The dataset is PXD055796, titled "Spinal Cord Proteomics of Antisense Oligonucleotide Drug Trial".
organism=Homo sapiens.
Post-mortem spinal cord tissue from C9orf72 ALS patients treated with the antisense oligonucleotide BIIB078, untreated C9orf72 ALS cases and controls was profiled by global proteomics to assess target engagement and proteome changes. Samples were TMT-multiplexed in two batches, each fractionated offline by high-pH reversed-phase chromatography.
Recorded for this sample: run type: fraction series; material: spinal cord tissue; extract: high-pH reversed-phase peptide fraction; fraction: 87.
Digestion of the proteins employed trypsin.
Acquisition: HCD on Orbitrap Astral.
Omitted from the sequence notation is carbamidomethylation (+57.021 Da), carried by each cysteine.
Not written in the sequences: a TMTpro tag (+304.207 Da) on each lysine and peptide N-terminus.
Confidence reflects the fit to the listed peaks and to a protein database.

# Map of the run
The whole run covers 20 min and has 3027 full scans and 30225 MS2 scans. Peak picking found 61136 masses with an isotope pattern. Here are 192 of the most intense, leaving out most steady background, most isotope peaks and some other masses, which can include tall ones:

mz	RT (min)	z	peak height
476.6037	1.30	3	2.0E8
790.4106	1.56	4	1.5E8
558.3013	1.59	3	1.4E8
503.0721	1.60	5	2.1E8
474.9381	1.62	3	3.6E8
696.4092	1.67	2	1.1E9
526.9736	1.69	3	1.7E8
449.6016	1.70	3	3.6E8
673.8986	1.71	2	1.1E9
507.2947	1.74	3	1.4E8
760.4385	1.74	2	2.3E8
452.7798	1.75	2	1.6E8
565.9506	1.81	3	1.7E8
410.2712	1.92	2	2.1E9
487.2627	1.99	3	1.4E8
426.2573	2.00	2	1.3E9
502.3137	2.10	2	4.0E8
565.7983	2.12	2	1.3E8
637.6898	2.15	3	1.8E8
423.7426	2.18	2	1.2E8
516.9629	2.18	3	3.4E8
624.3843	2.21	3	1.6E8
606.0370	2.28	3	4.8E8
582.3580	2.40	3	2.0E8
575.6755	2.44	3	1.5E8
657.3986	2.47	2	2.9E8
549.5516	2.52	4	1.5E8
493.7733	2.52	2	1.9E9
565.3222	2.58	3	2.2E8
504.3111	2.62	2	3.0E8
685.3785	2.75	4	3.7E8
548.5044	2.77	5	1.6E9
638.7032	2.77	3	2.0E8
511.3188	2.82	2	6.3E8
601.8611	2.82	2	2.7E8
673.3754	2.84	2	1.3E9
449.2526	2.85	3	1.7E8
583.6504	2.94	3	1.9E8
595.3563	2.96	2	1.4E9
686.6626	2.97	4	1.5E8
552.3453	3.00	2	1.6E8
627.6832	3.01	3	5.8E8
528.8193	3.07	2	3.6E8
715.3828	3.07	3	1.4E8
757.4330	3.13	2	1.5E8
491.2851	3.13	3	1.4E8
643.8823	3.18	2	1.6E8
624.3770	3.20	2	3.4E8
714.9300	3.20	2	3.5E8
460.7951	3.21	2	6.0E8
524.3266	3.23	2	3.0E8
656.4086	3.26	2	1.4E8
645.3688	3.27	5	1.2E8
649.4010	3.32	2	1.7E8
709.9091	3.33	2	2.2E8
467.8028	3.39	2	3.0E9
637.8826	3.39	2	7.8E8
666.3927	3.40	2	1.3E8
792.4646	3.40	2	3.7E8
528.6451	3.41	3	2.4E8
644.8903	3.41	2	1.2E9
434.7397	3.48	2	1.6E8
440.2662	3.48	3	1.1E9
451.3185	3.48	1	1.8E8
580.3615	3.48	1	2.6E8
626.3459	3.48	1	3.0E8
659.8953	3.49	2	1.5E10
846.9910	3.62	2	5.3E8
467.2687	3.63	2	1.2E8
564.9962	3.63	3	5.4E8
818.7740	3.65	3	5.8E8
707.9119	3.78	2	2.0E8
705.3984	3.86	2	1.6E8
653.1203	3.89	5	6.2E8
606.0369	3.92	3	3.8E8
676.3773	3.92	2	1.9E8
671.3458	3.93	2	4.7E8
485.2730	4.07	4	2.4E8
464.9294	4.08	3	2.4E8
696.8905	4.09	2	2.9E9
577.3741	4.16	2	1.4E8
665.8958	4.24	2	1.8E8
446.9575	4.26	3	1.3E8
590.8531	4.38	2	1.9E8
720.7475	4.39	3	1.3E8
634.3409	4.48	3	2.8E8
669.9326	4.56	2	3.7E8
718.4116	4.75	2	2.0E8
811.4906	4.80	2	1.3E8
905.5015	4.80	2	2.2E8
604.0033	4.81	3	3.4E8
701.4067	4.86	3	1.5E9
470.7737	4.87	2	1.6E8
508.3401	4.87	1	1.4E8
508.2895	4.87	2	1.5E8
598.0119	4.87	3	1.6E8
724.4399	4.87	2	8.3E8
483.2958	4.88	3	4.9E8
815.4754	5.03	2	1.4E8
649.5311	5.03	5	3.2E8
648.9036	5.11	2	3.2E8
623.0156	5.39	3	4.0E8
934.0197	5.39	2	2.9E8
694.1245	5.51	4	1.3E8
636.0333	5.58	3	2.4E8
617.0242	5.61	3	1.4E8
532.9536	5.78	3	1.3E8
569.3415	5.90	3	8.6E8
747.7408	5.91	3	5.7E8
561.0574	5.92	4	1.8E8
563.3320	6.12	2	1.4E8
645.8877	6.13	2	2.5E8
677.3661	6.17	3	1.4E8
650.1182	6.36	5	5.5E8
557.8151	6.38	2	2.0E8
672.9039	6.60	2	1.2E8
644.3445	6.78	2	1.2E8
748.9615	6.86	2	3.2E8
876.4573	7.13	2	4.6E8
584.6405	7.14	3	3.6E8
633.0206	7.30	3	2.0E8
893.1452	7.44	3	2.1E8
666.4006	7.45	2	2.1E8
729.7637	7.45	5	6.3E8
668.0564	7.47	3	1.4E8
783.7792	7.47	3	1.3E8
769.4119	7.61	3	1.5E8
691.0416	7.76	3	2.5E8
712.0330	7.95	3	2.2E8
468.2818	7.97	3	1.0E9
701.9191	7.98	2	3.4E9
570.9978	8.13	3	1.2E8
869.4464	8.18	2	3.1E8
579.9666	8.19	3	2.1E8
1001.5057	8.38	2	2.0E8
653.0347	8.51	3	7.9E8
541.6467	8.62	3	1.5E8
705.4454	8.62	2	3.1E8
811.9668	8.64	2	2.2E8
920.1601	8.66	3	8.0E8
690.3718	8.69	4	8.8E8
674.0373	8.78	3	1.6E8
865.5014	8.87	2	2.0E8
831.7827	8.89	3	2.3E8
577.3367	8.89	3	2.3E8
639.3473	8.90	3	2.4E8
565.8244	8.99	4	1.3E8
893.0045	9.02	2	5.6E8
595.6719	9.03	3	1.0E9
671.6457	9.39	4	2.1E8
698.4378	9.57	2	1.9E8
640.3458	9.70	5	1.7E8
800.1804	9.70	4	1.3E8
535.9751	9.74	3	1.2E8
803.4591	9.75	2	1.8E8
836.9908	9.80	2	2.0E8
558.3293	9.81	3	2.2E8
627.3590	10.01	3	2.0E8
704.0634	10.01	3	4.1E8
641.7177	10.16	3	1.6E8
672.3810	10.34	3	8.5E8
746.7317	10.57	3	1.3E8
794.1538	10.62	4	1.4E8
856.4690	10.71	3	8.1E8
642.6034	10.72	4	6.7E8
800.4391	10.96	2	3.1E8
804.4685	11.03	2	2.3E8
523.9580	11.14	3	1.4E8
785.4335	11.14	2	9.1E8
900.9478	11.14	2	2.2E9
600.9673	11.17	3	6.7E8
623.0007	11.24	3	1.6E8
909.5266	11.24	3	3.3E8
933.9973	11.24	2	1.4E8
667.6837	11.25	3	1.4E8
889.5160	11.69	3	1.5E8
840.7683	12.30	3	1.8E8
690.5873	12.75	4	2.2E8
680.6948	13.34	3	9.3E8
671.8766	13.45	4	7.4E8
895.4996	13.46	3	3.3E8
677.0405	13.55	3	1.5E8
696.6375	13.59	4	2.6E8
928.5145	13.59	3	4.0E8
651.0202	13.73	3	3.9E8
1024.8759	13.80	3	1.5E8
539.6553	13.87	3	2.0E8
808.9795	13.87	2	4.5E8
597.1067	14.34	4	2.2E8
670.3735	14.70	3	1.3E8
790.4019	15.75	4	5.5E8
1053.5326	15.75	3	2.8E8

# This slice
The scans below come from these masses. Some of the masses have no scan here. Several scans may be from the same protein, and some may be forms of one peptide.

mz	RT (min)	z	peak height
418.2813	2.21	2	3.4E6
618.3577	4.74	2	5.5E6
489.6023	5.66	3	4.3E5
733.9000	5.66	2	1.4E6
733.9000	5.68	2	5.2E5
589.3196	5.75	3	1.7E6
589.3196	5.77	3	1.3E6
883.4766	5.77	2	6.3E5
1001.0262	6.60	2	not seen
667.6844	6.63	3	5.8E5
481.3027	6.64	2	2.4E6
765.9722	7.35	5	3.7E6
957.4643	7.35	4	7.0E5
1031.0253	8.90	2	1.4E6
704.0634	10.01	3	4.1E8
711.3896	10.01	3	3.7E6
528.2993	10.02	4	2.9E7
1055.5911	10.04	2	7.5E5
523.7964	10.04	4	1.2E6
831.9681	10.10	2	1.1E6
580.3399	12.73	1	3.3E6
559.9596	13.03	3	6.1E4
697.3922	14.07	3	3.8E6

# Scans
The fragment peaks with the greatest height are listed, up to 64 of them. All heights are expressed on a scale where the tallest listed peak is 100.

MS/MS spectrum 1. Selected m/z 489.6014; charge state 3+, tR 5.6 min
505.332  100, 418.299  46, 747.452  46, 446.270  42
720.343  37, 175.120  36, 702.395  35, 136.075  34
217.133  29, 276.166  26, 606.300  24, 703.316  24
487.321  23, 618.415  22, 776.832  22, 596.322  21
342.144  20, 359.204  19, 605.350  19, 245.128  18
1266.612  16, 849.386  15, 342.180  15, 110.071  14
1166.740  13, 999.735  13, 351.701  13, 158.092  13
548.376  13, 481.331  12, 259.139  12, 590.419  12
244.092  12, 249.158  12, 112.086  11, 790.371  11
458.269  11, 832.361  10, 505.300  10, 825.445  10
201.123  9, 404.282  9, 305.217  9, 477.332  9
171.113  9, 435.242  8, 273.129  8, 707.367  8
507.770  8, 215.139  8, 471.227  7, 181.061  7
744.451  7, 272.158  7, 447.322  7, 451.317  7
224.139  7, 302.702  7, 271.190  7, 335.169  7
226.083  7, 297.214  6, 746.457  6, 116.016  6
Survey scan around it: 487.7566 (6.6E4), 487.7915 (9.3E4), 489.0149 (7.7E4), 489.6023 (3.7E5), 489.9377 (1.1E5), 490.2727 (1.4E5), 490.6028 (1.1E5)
Likeliest peptide: LSLENCGLTR
Posterior probability: 0.99
Ions assigned: R-NH3 immonium (112.086), y(1)-NH3 (158.092), int. GL (171.113), y(1) (175.120), int. SL (201.123), int. LT (215.139), int. EN-H2O (226.083), int. EN (244.092), y(2)-NH3 (259.139), int. GLT (272.158), y(2) (276.166), b(1) (418.299), y(4) (446.270), a(2) (477.332), b(2)-H2O (487.321), b(2) (505.332), a(3) (590.419), y(5) (606.300), b(3) (618.415), y(6)-NH3 (703.316), y(6) (720.343), b(4) (747.452), y(7)-NH3 (832.361), y(7) (849.386)

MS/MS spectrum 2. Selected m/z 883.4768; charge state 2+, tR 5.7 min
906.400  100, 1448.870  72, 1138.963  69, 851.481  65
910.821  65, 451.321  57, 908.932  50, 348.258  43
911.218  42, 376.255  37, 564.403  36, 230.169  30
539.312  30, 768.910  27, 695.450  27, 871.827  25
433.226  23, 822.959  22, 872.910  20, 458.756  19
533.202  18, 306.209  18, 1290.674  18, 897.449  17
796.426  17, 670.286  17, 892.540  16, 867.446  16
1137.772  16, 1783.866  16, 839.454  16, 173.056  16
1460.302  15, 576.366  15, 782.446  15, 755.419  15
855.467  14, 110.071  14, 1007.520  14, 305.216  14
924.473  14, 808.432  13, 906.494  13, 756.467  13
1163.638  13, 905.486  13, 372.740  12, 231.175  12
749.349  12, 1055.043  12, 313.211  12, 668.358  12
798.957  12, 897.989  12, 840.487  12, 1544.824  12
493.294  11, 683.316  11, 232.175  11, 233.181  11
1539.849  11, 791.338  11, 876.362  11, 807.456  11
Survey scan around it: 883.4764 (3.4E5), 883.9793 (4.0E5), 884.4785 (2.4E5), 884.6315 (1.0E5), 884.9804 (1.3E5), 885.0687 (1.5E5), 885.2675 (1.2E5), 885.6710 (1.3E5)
Likeliest peptide: AYEQAGM[Oxidation]MLK
Posterior probability: 0.95
Ions assigned: cleaved tag (305.216), a(1) (348.258), b(1) (376.255), y(1) (451.321), b(2) (539.312), y(2) (564.403), b(3) (668.358), y(3) (695.450), b(4) (796.426), a(5) (839.454), parent-CH4SO++ (851.481), b(5) (867.446), b(6) (924.473), b(7)-CH4SO (1007.520), y(8)-CH4SO (1163.638)

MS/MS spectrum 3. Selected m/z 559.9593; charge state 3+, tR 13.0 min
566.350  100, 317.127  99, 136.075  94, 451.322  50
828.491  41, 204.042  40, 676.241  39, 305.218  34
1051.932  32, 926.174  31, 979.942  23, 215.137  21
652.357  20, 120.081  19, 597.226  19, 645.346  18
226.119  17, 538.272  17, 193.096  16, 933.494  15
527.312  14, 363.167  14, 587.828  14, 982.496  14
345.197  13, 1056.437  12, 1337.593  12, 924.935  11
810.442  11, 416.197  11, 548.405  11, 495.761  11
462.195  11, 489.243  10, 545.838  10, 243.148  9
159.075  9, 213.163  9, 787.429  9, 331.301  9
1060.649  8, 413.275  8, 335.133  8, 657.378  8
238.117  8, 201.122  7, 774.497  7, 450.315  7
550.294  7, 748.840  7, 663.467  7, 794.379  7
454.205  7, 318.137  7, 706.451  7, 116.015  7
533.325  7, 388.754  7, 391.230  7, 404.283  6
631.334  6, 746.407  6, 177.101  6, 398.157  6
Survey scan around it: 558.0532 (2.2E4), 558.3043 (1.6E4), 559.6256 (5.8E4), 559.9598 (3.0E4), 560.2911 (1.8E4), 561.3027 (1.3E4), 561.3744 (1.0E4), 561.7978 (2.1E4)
Likeliest peptide: no confident match

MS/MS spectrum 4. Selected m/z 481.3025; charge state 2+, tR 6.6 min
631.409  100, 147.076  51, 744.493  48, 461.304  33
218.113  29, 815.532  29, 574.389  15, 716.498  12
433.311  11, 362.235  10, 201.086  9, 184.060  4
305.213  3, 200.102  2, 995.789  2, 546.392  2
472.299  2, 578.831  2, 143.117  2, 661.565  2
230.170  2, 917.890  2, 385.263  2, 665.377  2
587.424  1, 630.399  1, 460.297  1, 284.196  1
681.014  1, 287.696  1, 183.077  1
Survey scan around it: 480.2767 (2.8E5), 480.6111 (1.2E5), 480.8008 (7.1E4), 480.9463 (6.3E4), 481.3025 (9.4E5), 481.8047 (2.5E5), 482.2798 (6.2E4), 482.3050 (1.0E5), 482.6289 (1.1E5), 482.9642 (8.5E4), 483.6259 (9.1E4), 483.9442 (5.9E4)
Likeliest peptide: GVIGIAQ
Posterior probability: 0.99
Ions assigned: y(1) (147.076), y(2)-H2O (200.102), y(2)-NH3 (201.086), y(2) (218.113), int. IGI (284.196), cleaved tag (305.213), b(1) (362.235), a(2) (433.311), b(2) (461.304), parent-H2O++ (472.299), a(3) (546.392), b(3) (574.389), b(4) (631.409), a(5) (716.498), b(5) (744.493), b(6) (815.532)

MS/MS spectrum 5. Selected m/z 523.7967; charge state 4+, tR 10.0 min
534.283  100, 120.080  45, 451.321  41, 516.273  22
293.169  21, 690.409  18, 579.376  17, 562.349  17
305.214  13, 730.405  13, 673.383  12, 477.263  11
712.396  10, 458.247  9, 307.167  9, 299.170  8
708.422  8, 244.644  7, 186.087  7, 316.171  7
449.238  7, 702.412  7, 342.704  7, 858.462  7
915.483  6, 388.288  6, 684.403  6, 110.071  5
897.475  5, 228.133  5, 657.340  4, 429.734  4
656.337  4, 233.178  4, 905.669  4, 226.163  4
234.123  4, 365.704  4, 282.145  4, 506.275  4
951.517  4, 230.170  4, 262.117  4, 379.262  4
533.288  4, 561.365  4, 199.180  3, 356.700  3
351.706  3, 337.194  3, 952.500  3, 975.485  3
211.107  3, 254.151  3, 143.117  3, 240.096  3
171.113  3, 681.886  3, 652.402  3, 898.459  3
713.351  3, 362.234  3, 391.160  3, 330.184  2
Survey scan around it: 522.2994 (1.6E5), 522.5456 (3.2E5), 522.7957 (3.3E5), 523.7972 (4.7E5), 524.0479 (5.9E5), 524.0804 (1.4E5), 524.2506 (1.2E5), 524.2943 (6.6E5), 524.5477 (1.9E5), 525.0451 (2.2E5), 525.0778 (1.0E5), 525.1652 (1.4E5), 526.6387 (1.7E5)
Likeliest peptide: GDGPVQGIINFE[Dehydrated]QK
Posterior probability: 0.80
Ions assigned: F immonium (120.080), int. GI-CO (143.117), int. GI (171.113), int. QG (186.087), y(1)++ (226.163), int. VQ (228.133), int. NF-CO (234.123), int. E[Dehydrated]Q (240.096), int. GPV (254.151), int. NF (262.117), int. QGI (299.170), cleaved tag (305.214), y(3)-NH3++ (337.194), b(1) (362.234), y(1) (451.321), b(2) (477.263), b(3)-H2O (516.273), b(3) (534.283), y(2)-H2O (561.365), y(2)-NH3 (562.349), y(2) (579.376), y(3)-NH3 (673.383), y(9)++ (681.886), y(3) (690.409), a(5) (702.412), b(5)-H2O (712.396), b(5) (730.405), b(6) (858.462), b(7)-H2O (897.475), b(7)-NH3 (898.459), b(7) (915.483), y(5) (951.517)

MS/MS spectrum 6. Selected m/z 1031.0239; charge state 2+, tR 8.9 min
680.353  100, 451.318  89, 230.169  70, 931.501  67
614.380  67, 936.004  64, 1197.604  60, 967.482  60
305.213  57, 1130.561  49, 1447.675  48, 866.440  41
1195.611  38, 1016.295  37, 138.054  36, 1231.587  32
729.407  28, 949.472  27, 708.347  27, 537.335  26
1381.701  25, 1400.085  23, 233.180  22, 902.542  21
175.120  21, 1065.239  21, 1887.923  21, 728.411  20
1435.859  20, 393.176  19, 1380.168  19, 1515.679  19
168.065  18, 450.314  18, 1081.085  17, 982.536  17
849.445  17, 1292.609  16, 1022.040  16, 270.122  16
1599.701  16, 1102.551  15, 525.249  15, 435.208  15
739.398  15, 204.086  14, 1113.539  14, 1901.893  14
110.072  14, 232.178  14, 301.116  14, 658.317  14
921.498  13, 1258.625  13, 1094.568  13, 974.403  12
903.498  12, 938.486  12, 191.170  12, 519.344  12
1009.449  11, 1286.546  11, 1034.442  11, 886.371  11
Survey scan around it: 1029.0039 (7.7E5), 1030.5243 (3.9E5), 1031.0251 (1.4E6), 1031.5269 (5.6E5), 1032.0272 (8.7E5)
Likeliest peptide: PYDWTYTTDYK
Posterior probability: 0.99
Ions assigned: cleaved tag (305.213), y(1) (451.318), a(2) (537.335), y(2) (614.380), b(3) (680.353), y(3) (729.407), b(4) (866.440), y(5) (931.501), b(5)-H2O (949.472), b(5) (967.482), y(6) (1094.568), y(7) (1195.611), b(7) (1231.587), y(8) (1381.701), b(9) (1447.675)

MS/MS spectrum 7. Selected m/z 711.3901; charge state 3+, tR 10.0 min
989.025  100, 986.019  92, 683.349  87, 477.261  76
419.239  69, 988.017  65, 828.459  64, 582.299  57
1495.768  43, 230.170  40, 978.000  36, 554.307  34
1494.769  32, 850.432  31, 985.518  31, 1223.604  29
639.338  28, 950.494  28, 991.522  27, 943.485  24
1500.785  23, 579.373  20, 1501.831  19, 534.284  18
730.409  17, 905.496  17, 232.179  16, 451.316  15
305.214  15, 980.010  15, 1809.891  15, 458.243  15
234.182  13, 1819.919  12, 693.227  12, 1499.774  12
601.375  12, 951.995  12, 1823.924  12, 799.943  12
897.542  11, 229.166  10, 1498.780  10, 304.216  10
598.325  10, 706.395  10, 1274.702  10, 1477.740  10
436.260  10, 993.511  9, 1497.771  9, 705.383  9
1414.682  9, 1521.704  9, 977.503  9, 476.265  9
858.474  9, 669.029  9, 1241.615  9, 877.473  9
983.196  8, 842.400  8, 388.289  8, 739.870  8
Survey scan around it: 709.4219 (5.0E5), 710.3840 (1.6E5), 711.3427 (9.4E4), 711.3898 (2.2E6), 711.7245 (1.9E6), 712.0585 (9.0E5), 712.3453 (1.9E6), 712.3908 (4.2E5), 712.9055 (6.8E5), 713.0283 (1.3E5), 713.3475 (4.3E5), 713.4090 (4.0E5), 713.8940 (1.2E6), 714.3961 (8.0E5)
Likeliest peptide: GDGPVQGIINFEQK with a sodium ion in place of a proton (+21.982 Da); the site is not settled
Posterior probability: 0.90
Ions assigned: cleaved tag (305.214), y(1) (451.316), b(2) (477.261), b(3) (534.284), y(2) (579.373), parent-H2O+++ (705.383), b(5) (730.409), y(11)++ (799.943), y(12)++ (828.459), b(6) (858.474), y(4) (877.473), y(5) (991.522), y(8) (1274.702), y(10) (1501.831)

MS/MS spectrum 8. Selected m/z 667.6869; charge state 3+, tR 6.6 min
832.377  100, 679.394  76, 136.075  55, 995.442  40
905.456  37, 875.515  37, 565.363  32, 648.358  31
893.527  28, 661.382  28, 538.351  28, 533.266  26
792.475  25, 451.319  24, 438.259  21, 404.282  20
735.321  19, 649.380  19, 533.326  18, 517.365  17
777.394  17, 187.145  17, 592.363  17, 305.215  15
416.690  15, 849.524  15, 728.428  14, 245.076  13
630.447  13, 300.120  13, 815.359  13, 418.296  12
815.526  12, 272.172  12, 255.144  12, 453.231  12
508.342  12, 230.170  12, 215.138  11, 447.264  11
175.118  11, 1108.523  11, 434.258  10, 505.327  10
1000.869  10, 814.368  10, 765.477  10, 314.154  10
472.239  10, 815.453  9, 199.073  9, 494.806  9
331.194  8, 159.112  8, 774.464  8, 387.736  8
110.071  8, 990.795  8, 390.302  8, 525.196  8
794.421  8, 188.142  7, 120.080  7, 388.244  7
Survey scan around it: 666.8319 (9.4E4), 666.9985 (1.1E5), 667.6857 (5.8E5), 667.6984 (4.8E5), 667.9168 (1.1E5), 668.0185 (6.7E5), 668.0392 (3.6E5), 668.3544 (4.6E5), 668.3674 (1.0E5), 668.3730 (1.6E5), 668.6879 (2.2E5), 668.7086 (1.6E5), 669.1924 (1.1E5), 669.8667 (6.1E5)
Likeliest peptide: VTSSITIYPSDSSSPR
Posterior probability: 0.99
Ions assigned: Y immonium (136.075), y(1) (175.118), int. IT-CO (187.145), int. IT (215.138), y(2)-NH3 (255.144), y(2) (272.172), int. PSD (300.120), cleaved tag (305.215), b(1) (404.282), y(8)++ (416.690), b(2) (505.327), y(5) (533.266), b(3) (592.363), b(4)-H2O (661.382), b(4) (679.394), y(7) (735.321), b(5)-H2O (774.464), b(5) (792.475), y(8)-H2O (814.368), y(8)-NH3 (815.359), y(8) (832.377), b(6)-H2O (875.515), b(6) (893.527), y(9) (995.442), y(10) (1108.523)
Likely co-fragmented peptide: IVLGQEQDSYGGK, 3+, precursor 668.04. Ions: y(1) (451.319), y(2) (508.342), b(2) (517.365), y(3) (565.363), b(3) (630.447), y(4) (728.428), y(5) (815.453), b(5) (815.526)

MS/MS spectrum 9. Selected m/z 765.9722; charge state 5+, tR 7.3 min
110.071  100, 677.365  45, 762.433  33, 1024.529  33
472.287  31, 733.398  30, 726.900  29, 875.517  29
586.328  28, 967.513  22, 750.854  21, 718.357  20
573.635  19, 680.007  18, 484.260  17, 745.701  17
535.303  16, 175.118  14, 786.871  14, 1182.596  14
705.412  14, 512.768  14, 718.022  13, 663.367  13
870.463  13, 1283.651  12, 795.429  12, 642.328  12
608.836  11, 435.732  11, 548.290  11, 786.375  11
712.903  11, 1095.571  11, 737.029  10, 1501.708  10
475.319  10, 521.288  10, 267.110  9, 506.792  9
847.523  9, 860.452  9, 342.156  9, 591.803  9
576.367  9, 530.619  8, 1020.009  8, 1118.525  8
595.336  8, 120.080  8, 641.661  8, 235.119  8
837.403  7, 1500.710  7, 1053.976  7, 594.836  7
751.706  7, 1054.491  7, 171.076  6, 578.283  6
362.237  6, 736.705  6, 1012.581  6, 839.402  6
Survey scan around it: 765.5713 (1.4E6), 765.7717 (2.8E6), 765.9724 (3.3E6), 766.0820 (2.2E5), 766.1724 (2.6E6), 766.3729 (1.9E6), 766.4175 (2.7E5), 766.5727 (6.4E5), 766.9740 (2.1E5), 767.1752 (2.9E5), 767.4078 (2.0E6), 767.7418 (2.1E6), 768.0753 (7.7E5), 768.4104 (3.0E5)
Likeliest peptide: GLTEGLHGFHVHEFGDNTAGCTSAGPHFNPLSR as its M+2 isotope
Posterior probability: 0.98
Ions assigned: H immonium (110.071), F immonium (120.080), y(1) (175.118), int. PH (235.119), int. HE (267.110), int. HGF (342.156), b(1) (362.237), y(7)++ (435.732), y(4) (472.287), b(2) (475.319), y(8)++ (484.260), b(7)++ (506.792), y(9)++ (512.768), b(12)+++ (530.619), b(8)++ (535.303), y(10)++ (548.290), b(13)+++ (573.635), b(3) (576.367), y(5) (586.328), y(11)++ (591.803), b(9)++ (608.836), b(15)+++ (641.661), y(12)++ (642.328), b(10)++ (677.365), b(16)+++ (680.007), b(4) (705.412), b(17)+++ (718.022), b(17)+++ isotope (718.357), b(11)++ (726.900), y(6) (733.398), y(14)++ (750.854), b(18)+++ (751.706), b(5) (762.433), y(15)++ (786.375), y(15)++ isotope (786.871), b(12)++ (795.429), a(6) (847.523), y(7) (870.463), b(6) (875.517), y(8) (967.513), b(7) (1012.581), y(9) (1024.529), y(10) (1095.571), y(11) (1182.596), y(12) (1283.651), y(14) (1500.710), y(14) isotope (1501.708)

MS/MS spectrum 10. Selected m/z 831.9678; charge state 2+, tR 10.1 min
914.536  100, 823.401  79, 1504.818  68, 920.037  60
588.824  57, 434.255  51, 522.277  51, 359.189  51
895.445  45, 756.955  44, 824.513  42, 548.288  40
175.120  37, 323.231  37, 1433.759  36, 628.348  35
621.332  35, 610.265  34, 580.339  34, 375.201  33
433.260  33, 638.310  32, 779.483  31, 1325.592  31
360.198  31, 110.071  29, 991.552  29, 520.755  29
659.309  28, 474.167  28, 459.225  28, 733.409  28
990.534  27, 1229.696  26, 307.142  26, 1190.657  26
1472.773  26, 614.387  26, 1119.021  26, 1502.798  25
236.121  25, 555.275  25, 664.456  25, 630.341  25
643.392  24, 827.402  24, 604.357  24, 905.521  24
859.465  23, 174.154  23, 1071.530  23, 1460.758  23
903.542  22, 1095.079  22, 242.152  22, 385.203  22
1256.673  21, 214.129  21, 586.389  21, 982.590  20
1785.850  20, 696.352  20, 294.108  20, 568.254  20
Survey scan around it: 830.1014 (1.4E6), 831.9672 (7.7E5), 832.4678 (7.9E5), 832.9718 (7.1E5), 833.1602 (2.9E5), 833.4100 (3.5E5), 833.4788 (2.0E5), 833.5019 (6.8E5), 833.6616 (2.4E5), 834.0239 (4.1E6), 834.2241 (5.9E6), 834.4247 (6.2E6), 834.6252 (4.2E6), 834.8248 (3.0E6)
Likeliest peptide: ELSDALGISIAGGR
Posterior probability: 0.90
Ions assigned: y(1) (175.120), y(2)-H2O (214.129), y(4) (360.198), b(1) (434.255), y(10) (914.536), b(7) (990.534), b(9) (1190.657), y(13) (1229.696)

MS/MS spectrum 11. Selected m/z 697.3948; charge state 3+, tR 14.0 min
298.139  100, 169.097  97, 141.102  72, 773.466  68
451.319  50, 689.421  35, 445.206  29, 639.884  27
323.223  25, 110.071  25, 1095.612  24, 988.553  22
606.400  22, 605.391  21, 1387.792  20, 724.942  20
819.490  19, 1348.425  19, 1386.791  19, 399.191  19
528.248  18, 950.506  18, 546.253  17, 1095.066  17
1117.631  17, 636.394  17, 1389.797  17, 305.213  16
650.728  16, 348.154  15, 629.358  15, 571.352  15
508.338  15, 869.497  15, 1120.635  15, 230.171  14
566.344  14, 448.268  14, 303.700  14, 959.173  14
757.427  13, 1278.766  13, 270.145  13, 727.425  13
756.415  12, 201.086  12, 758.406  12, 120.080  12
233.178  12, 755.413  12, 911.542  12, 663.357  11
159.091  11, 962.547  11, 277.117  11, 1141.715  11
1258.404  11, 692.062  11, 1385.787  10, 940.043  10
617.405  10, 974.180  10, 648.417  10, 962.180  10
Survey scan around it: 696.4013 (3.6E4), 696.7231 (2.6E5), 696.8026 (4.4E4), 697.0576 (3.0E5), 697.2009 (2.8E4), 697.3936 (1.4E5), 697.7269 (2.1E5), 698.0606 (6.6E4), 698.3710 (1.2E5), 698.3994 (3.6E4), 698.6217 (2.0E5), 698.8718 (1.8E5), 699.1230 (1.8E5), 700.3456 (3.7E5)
Likeliest peptide: unidentified

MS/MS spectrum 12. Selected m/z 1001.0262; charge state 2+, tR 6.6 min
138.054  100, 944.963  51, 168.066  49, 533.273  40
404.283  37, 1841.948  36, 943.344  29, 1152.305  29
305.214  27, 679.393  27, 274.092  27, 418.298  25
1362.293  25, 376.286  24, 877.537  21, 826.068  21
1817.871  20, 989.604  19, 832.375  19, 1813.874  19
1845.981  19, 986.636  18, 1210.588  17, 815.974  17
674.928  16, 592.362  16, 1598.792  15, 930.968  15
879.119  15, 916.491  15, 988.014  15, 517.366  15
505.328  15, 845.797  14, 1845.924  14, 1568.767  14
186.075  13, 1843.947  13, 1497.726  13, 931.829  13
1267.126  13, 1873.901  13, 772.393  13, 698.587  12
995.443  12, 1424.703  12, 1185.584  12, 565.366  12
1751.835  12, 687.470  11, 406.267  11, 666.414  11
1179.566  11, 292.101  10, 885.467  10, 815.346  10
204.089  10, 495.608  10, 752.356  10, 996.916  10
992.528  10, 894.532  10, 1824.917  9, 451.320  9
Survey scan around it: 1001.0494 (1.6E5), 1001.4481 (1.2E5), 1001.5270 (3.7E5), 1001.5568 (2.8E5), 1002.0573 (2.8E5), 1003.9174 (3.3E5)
Same neutral mass as scan 8, in a different charge state and at about the same time. Recurring here: that scan's b(1), b(2), b(3), b(4), y(5), y(8) and y(9).
Likeliest peptide: VTSSITIYPSDSSSPR
Posterior probability: 0.90
Ions assigned: cleaved tag (305.214), a(1) (376.286), b(1) (404.283), b(2) (505.328), y(5) (533.273), b(3) (592.362), b(4) (679.393), y(8)-NH3 (815.346), y(8) (832.375), y(9) (995.443)

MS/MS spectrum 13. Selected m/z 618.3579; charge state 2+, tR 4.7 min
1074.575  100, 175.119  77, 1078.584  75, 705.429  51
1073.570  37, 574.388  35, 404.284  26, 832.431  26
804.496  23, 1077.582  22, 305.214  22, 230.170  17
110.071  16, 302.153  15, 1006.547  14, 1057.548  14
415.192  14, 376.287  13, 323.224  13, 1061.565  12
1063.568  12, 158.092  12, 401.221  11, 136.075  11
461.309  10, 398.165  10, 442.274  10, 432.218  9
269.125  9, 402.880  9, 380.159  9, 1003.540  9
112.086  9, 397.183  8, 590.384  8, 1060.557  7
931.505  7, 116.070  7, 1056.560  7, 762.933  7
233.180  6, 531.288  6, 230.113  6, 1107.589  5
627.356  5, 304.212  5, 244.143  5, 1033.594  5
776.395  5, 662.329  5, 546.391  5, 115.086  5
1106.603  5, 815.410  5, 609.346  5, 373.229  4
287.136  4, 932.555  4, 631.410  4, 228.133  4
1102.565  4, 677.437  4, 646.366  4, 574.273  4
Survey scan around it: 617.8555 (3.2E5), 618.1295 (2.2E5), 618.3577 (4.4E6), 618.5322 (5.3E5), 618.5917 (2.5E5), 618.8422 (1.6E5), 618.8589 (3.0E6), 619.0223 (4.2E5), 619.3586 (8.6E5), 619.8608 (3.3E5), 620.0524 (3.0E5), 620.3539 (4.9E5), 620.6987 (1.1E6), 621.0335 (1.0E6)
Likeliest peptide: VGLMVQER
Posterior probability: 0.99
Ions assigned: R-NH3 immonium (112.086), y(1)-NH3 (158.092), y(1) (175.119), y(2)-NH3 (287.136), int. GLM (302.153), cleaved tag (305.214), a(1) (376.287), int. GLMV (401.221), b(1) (404.284), y(3)-NH3 (415.192), y(3) (432.218), b(2) (461.309), y(4) (531.288), a(3) (546.391), b(3) (574.388), y(5) (662.329), a(4) (677.437), b(4) (705.429), b(5) (804.496), y(7)-NH3 (815.410), y(7) (832.431), b(6) (932.555)

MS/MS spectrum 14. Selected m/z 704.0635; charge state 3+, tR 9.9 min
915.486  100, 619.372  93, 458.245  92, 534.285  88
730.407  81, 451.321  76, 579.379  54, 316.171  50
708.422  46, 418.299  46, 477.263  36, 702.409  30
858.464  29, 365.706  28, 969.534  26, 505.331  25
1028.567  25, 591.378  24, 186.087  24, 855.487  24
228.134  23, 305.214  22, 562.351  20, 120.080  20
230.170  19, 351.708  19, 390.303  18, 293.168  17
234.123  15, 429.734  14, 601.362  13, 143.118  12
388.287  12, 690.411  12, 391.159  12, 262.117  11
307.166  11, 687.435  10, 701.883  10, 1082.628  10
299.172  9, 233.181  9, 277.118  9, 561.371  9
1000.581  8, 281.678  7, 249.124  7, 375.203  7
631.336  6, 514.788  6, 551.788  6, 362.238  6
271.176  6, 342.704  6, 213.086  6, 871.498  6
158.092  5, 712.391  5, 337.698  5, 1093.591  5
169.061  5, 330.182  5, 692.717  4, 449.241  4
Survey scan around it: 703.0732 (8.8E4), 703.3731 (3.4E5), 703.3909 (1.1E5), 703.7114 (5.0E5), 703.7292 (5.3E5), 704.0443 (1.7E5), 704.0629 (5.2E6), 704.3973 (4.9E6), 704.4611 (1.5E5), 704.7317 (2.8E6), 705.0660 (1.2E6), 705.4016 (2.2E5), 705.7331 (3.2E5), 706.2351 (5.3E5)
Against scan 7, the neutral mass is about 21.98 Da lighter. The peaks in common include that scan's b(2), b(3), b(5), b(6), y(1) and y(2). Shifted by that mass: scan 7's y(4) to 855.487, y(5) to 969.534.
Likeliest peptide: GDGPVQGIINFEQK
Posterior probability: 0.99
Ions assigned: F immonium (120.080), int. QG-CO (158.092), int. QG (186.087), int. VQ (228.134), int. NF-CO (234.123), int. FE-CO (249.124), int. NF (262.117), int. FE (277.118), y(2)-NH3++ (281.678), int. QGI (299.172), cleaved tag (305.214), b(1) (362.238), int. INF (375.203), int. NFE (391.159), y(1) (451.321), b(2) (477.263), b(3) (534.285), y(2)-H2O (561.371), y(2)-NH3 (562.351), y(2) (579.379), b(4) (631.336), y(3)-H2O (690.411), a(5) (702.409), y(3) (708.422), b(5)-H2O (712.391), b(5) (730.407), y(4) (855.487), b(6) (858.464), b(7) (915.486), y(5) (969.534), a(8) (1000.581), b(8) (1028.567)

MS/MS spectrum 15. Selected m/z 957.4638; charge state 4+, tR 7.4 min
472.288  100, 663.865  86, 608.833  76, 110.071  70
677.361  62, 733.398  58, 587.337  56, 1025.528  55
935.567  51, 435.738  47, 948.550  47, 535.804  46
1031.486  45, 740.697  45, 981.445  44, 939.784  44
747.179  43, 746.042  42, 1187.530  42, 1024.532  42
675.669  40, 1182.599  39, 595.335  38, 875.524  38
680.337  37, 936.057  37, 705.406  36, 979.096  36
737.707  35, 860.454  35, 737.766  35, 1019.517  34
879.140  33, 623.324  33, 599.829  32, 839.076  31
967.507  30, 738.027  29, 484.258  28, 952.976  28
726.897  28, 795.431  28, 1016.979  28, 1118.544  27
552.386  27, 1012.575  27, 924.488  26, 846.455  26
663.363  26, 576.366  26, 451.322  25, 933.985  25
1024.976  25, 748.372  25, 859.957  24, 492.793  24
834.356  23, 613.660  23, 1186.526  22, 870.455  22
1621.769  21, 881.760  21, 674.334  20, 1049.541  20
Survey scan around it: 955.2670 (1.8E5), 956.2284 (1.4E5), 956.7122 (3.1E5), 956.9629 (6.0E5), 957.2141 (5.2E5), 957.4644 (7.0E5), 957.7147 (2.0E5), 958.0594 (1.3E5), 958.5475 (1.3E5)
Likeliest peptide: GLTEGLHGFHVHEFGDNTAGCTSAGPHFNPLSR as its M+3 isotope
Posterior probability: 0.99
Ions assigned: H immonium (110.071), y(7)++ (435.738), y(4) (472.288), y(8)++ (484.258), b(3) (576.366), b(9)-H2O++ (599.829), b(9)++ (608.833), b(10)++ (677.361), b(4) (705.406), b(11)++ (726.897), y(6) (733.398), b(12)++ (795.431), b(13)++ (859.957), b(13)++ isotope (860.454), y(7) (870.455), b(6) (875.524), b(14)-H2O++ (924.488), b(15)-H2O++ (952.976), y(8) (967.507), b(7) (1012.575), b(16)++ (1019.517), y(9) (1024.532), y(9) isotope (1025.528), b(18)-NH3++ (1118.544), y(11) (1182.599), y(22)++ (1186.526)

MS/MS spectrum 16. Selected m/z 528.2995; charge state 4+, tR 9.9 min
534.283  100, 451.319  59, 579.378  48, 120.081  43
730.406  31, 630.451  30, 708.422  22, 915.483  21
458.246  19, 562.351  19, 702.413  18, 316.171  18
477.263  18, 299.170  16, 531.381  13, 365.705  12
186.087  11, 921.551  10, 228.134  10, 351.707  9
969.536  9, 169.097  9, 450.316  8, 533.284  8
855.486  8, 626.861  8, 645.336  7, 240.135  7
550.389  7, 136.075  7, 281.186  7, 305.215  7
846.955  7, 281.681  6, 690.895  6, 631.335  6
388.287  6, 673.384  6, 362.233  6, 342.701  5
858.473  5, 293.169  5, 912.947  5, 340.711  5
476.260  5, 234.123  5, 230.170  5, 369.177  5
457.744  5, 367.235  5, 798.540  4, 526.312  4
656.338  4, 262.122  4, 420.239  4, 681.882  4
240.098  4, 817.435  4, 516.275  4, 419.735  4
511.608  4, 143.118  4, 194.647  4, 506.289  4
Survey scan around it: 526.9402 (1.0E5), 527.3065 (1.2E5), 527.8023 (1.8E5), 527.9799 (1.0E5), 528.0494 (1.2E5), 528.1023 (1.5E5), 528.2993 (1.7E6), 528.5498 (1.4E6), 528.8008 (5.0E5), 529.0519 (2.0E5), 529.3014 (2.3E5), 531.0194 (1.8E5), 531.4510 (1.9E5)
The same neutral mass as scan 14, in a different charge state and at about the same time. Shared peaks include scan 14's b(5), b(6), b(7), y(1), y(2), y(3), y(4) and y(5).
Likeliest peptide: GDGPVQGIINFEQK
Posterior probability: 0.99
Ions assigned: F immonium (120.081), int. QG (186.087), int. VQ (228.134), y(2)-NH3++ (281.681), int. QGI (299.170), cleaved tag (305.215), b(1) (362.233), int. DGPV (369.177), y(4)-NH3++ (419.735), y(4)-NH3++ isotope (420.239), y(1) (451.319), y(5)-H2O++ (476.260), b(2) (477.263), a(3) (506.289), b(3)-H2O (516.275), b(3) (534.283), y(2)-NH3 (562.351), y(2) (579.378), y(8)++ (626.861), b(4) (631.335), y(9)-H2O++ (681.882), y(9)++ (690.895), a(5) (702.413), y(3) (708.422), b(5) (730.406), y(4) (855.486), b(6) (858.473), b(7) (915.483), y(5) (969.536)

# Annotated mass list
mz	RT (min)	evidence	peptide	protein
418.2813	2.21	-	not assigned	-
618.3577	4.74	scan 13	VGLMVQER	ALDH7A1
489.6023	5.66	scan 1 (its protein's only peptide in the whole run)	LSLENCGLTR	ITIH5 (rests on one peptide)
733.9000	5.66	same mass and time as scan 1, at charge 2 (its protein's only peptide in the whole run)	LSLENCGLTR	ITIH5 (rests on one peptide)
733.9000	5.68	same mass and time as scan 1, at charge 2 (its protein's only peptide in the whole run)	LSLENCGLTR	ITIH5 (rests on one peptide)
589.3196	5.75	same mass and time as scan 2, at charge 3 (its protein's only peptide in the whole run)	AYEQAGM[Oxidation]MLK	NAPG (rests on one peptide)
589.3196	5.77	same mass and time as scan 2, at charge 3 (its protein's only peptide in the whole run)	AYEQAGM[Oxidation]MLK	NAPG (rests on one peptide)
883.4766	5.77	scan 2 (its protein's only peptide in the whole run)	AYEQAGM[Oxidation]MLK	NAPG (rests on one peptide)
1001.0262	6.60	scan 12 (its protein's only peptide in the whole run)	VTSSITIYPSDSSSPR	LUZP1 (rests on one peptide)
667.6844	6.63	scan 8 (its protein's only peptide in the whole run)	VTSSITIYPSDSSSPR	LUZP1 (rests on one peptide)
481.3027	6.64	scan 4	GVIGIAQ	SOD1
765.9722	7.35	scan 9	GLTEGLHGFHVHEFGDNTAGCTSAGPHFNPLSR as its M+2 isotope	SOD1
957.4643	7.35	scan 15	GLTEGLHGFHVHEFGDNTAGCTSAGPHFNPLSR as its M+3 isotope	SOD1
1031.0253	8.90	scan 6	PYDWTYTTDYK	TIPRL
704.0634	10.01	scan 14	GDGPVQGIINFEQK	SOD1
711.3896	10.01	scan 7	GDGPVQGIINFEQK, carrying a sodium ion in place of a proton (+21.982 Da) at an undetermined site	SOD1
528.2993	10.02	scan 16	GDGPVQGIINFEQK	SOD1
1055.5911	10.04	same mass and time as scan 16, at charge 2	GDGPVQGIINFEQK	SOD1
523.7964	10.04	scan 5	GDGPVQGIINFE[Dehydrated]QK (uncertain)	SOD1, if the peptide is right
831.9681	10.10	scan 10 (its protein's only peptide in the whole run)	ELSDALGISIAGGR	PATJ (rests on one peptide)
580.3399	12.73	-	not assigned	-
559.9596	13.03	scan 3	not assigned	-
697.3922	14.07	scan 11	not assigned	-

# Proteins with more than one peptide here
- Scans 4, 7, 9, 14, 15 and 16: 3 peptides of Superoxide dismutase [Cu-Zn] (SOD1, P00441). These scans cover residues 11-24, 38-70 and 148-154 of its 154 residues. Scan 5 may belong here too.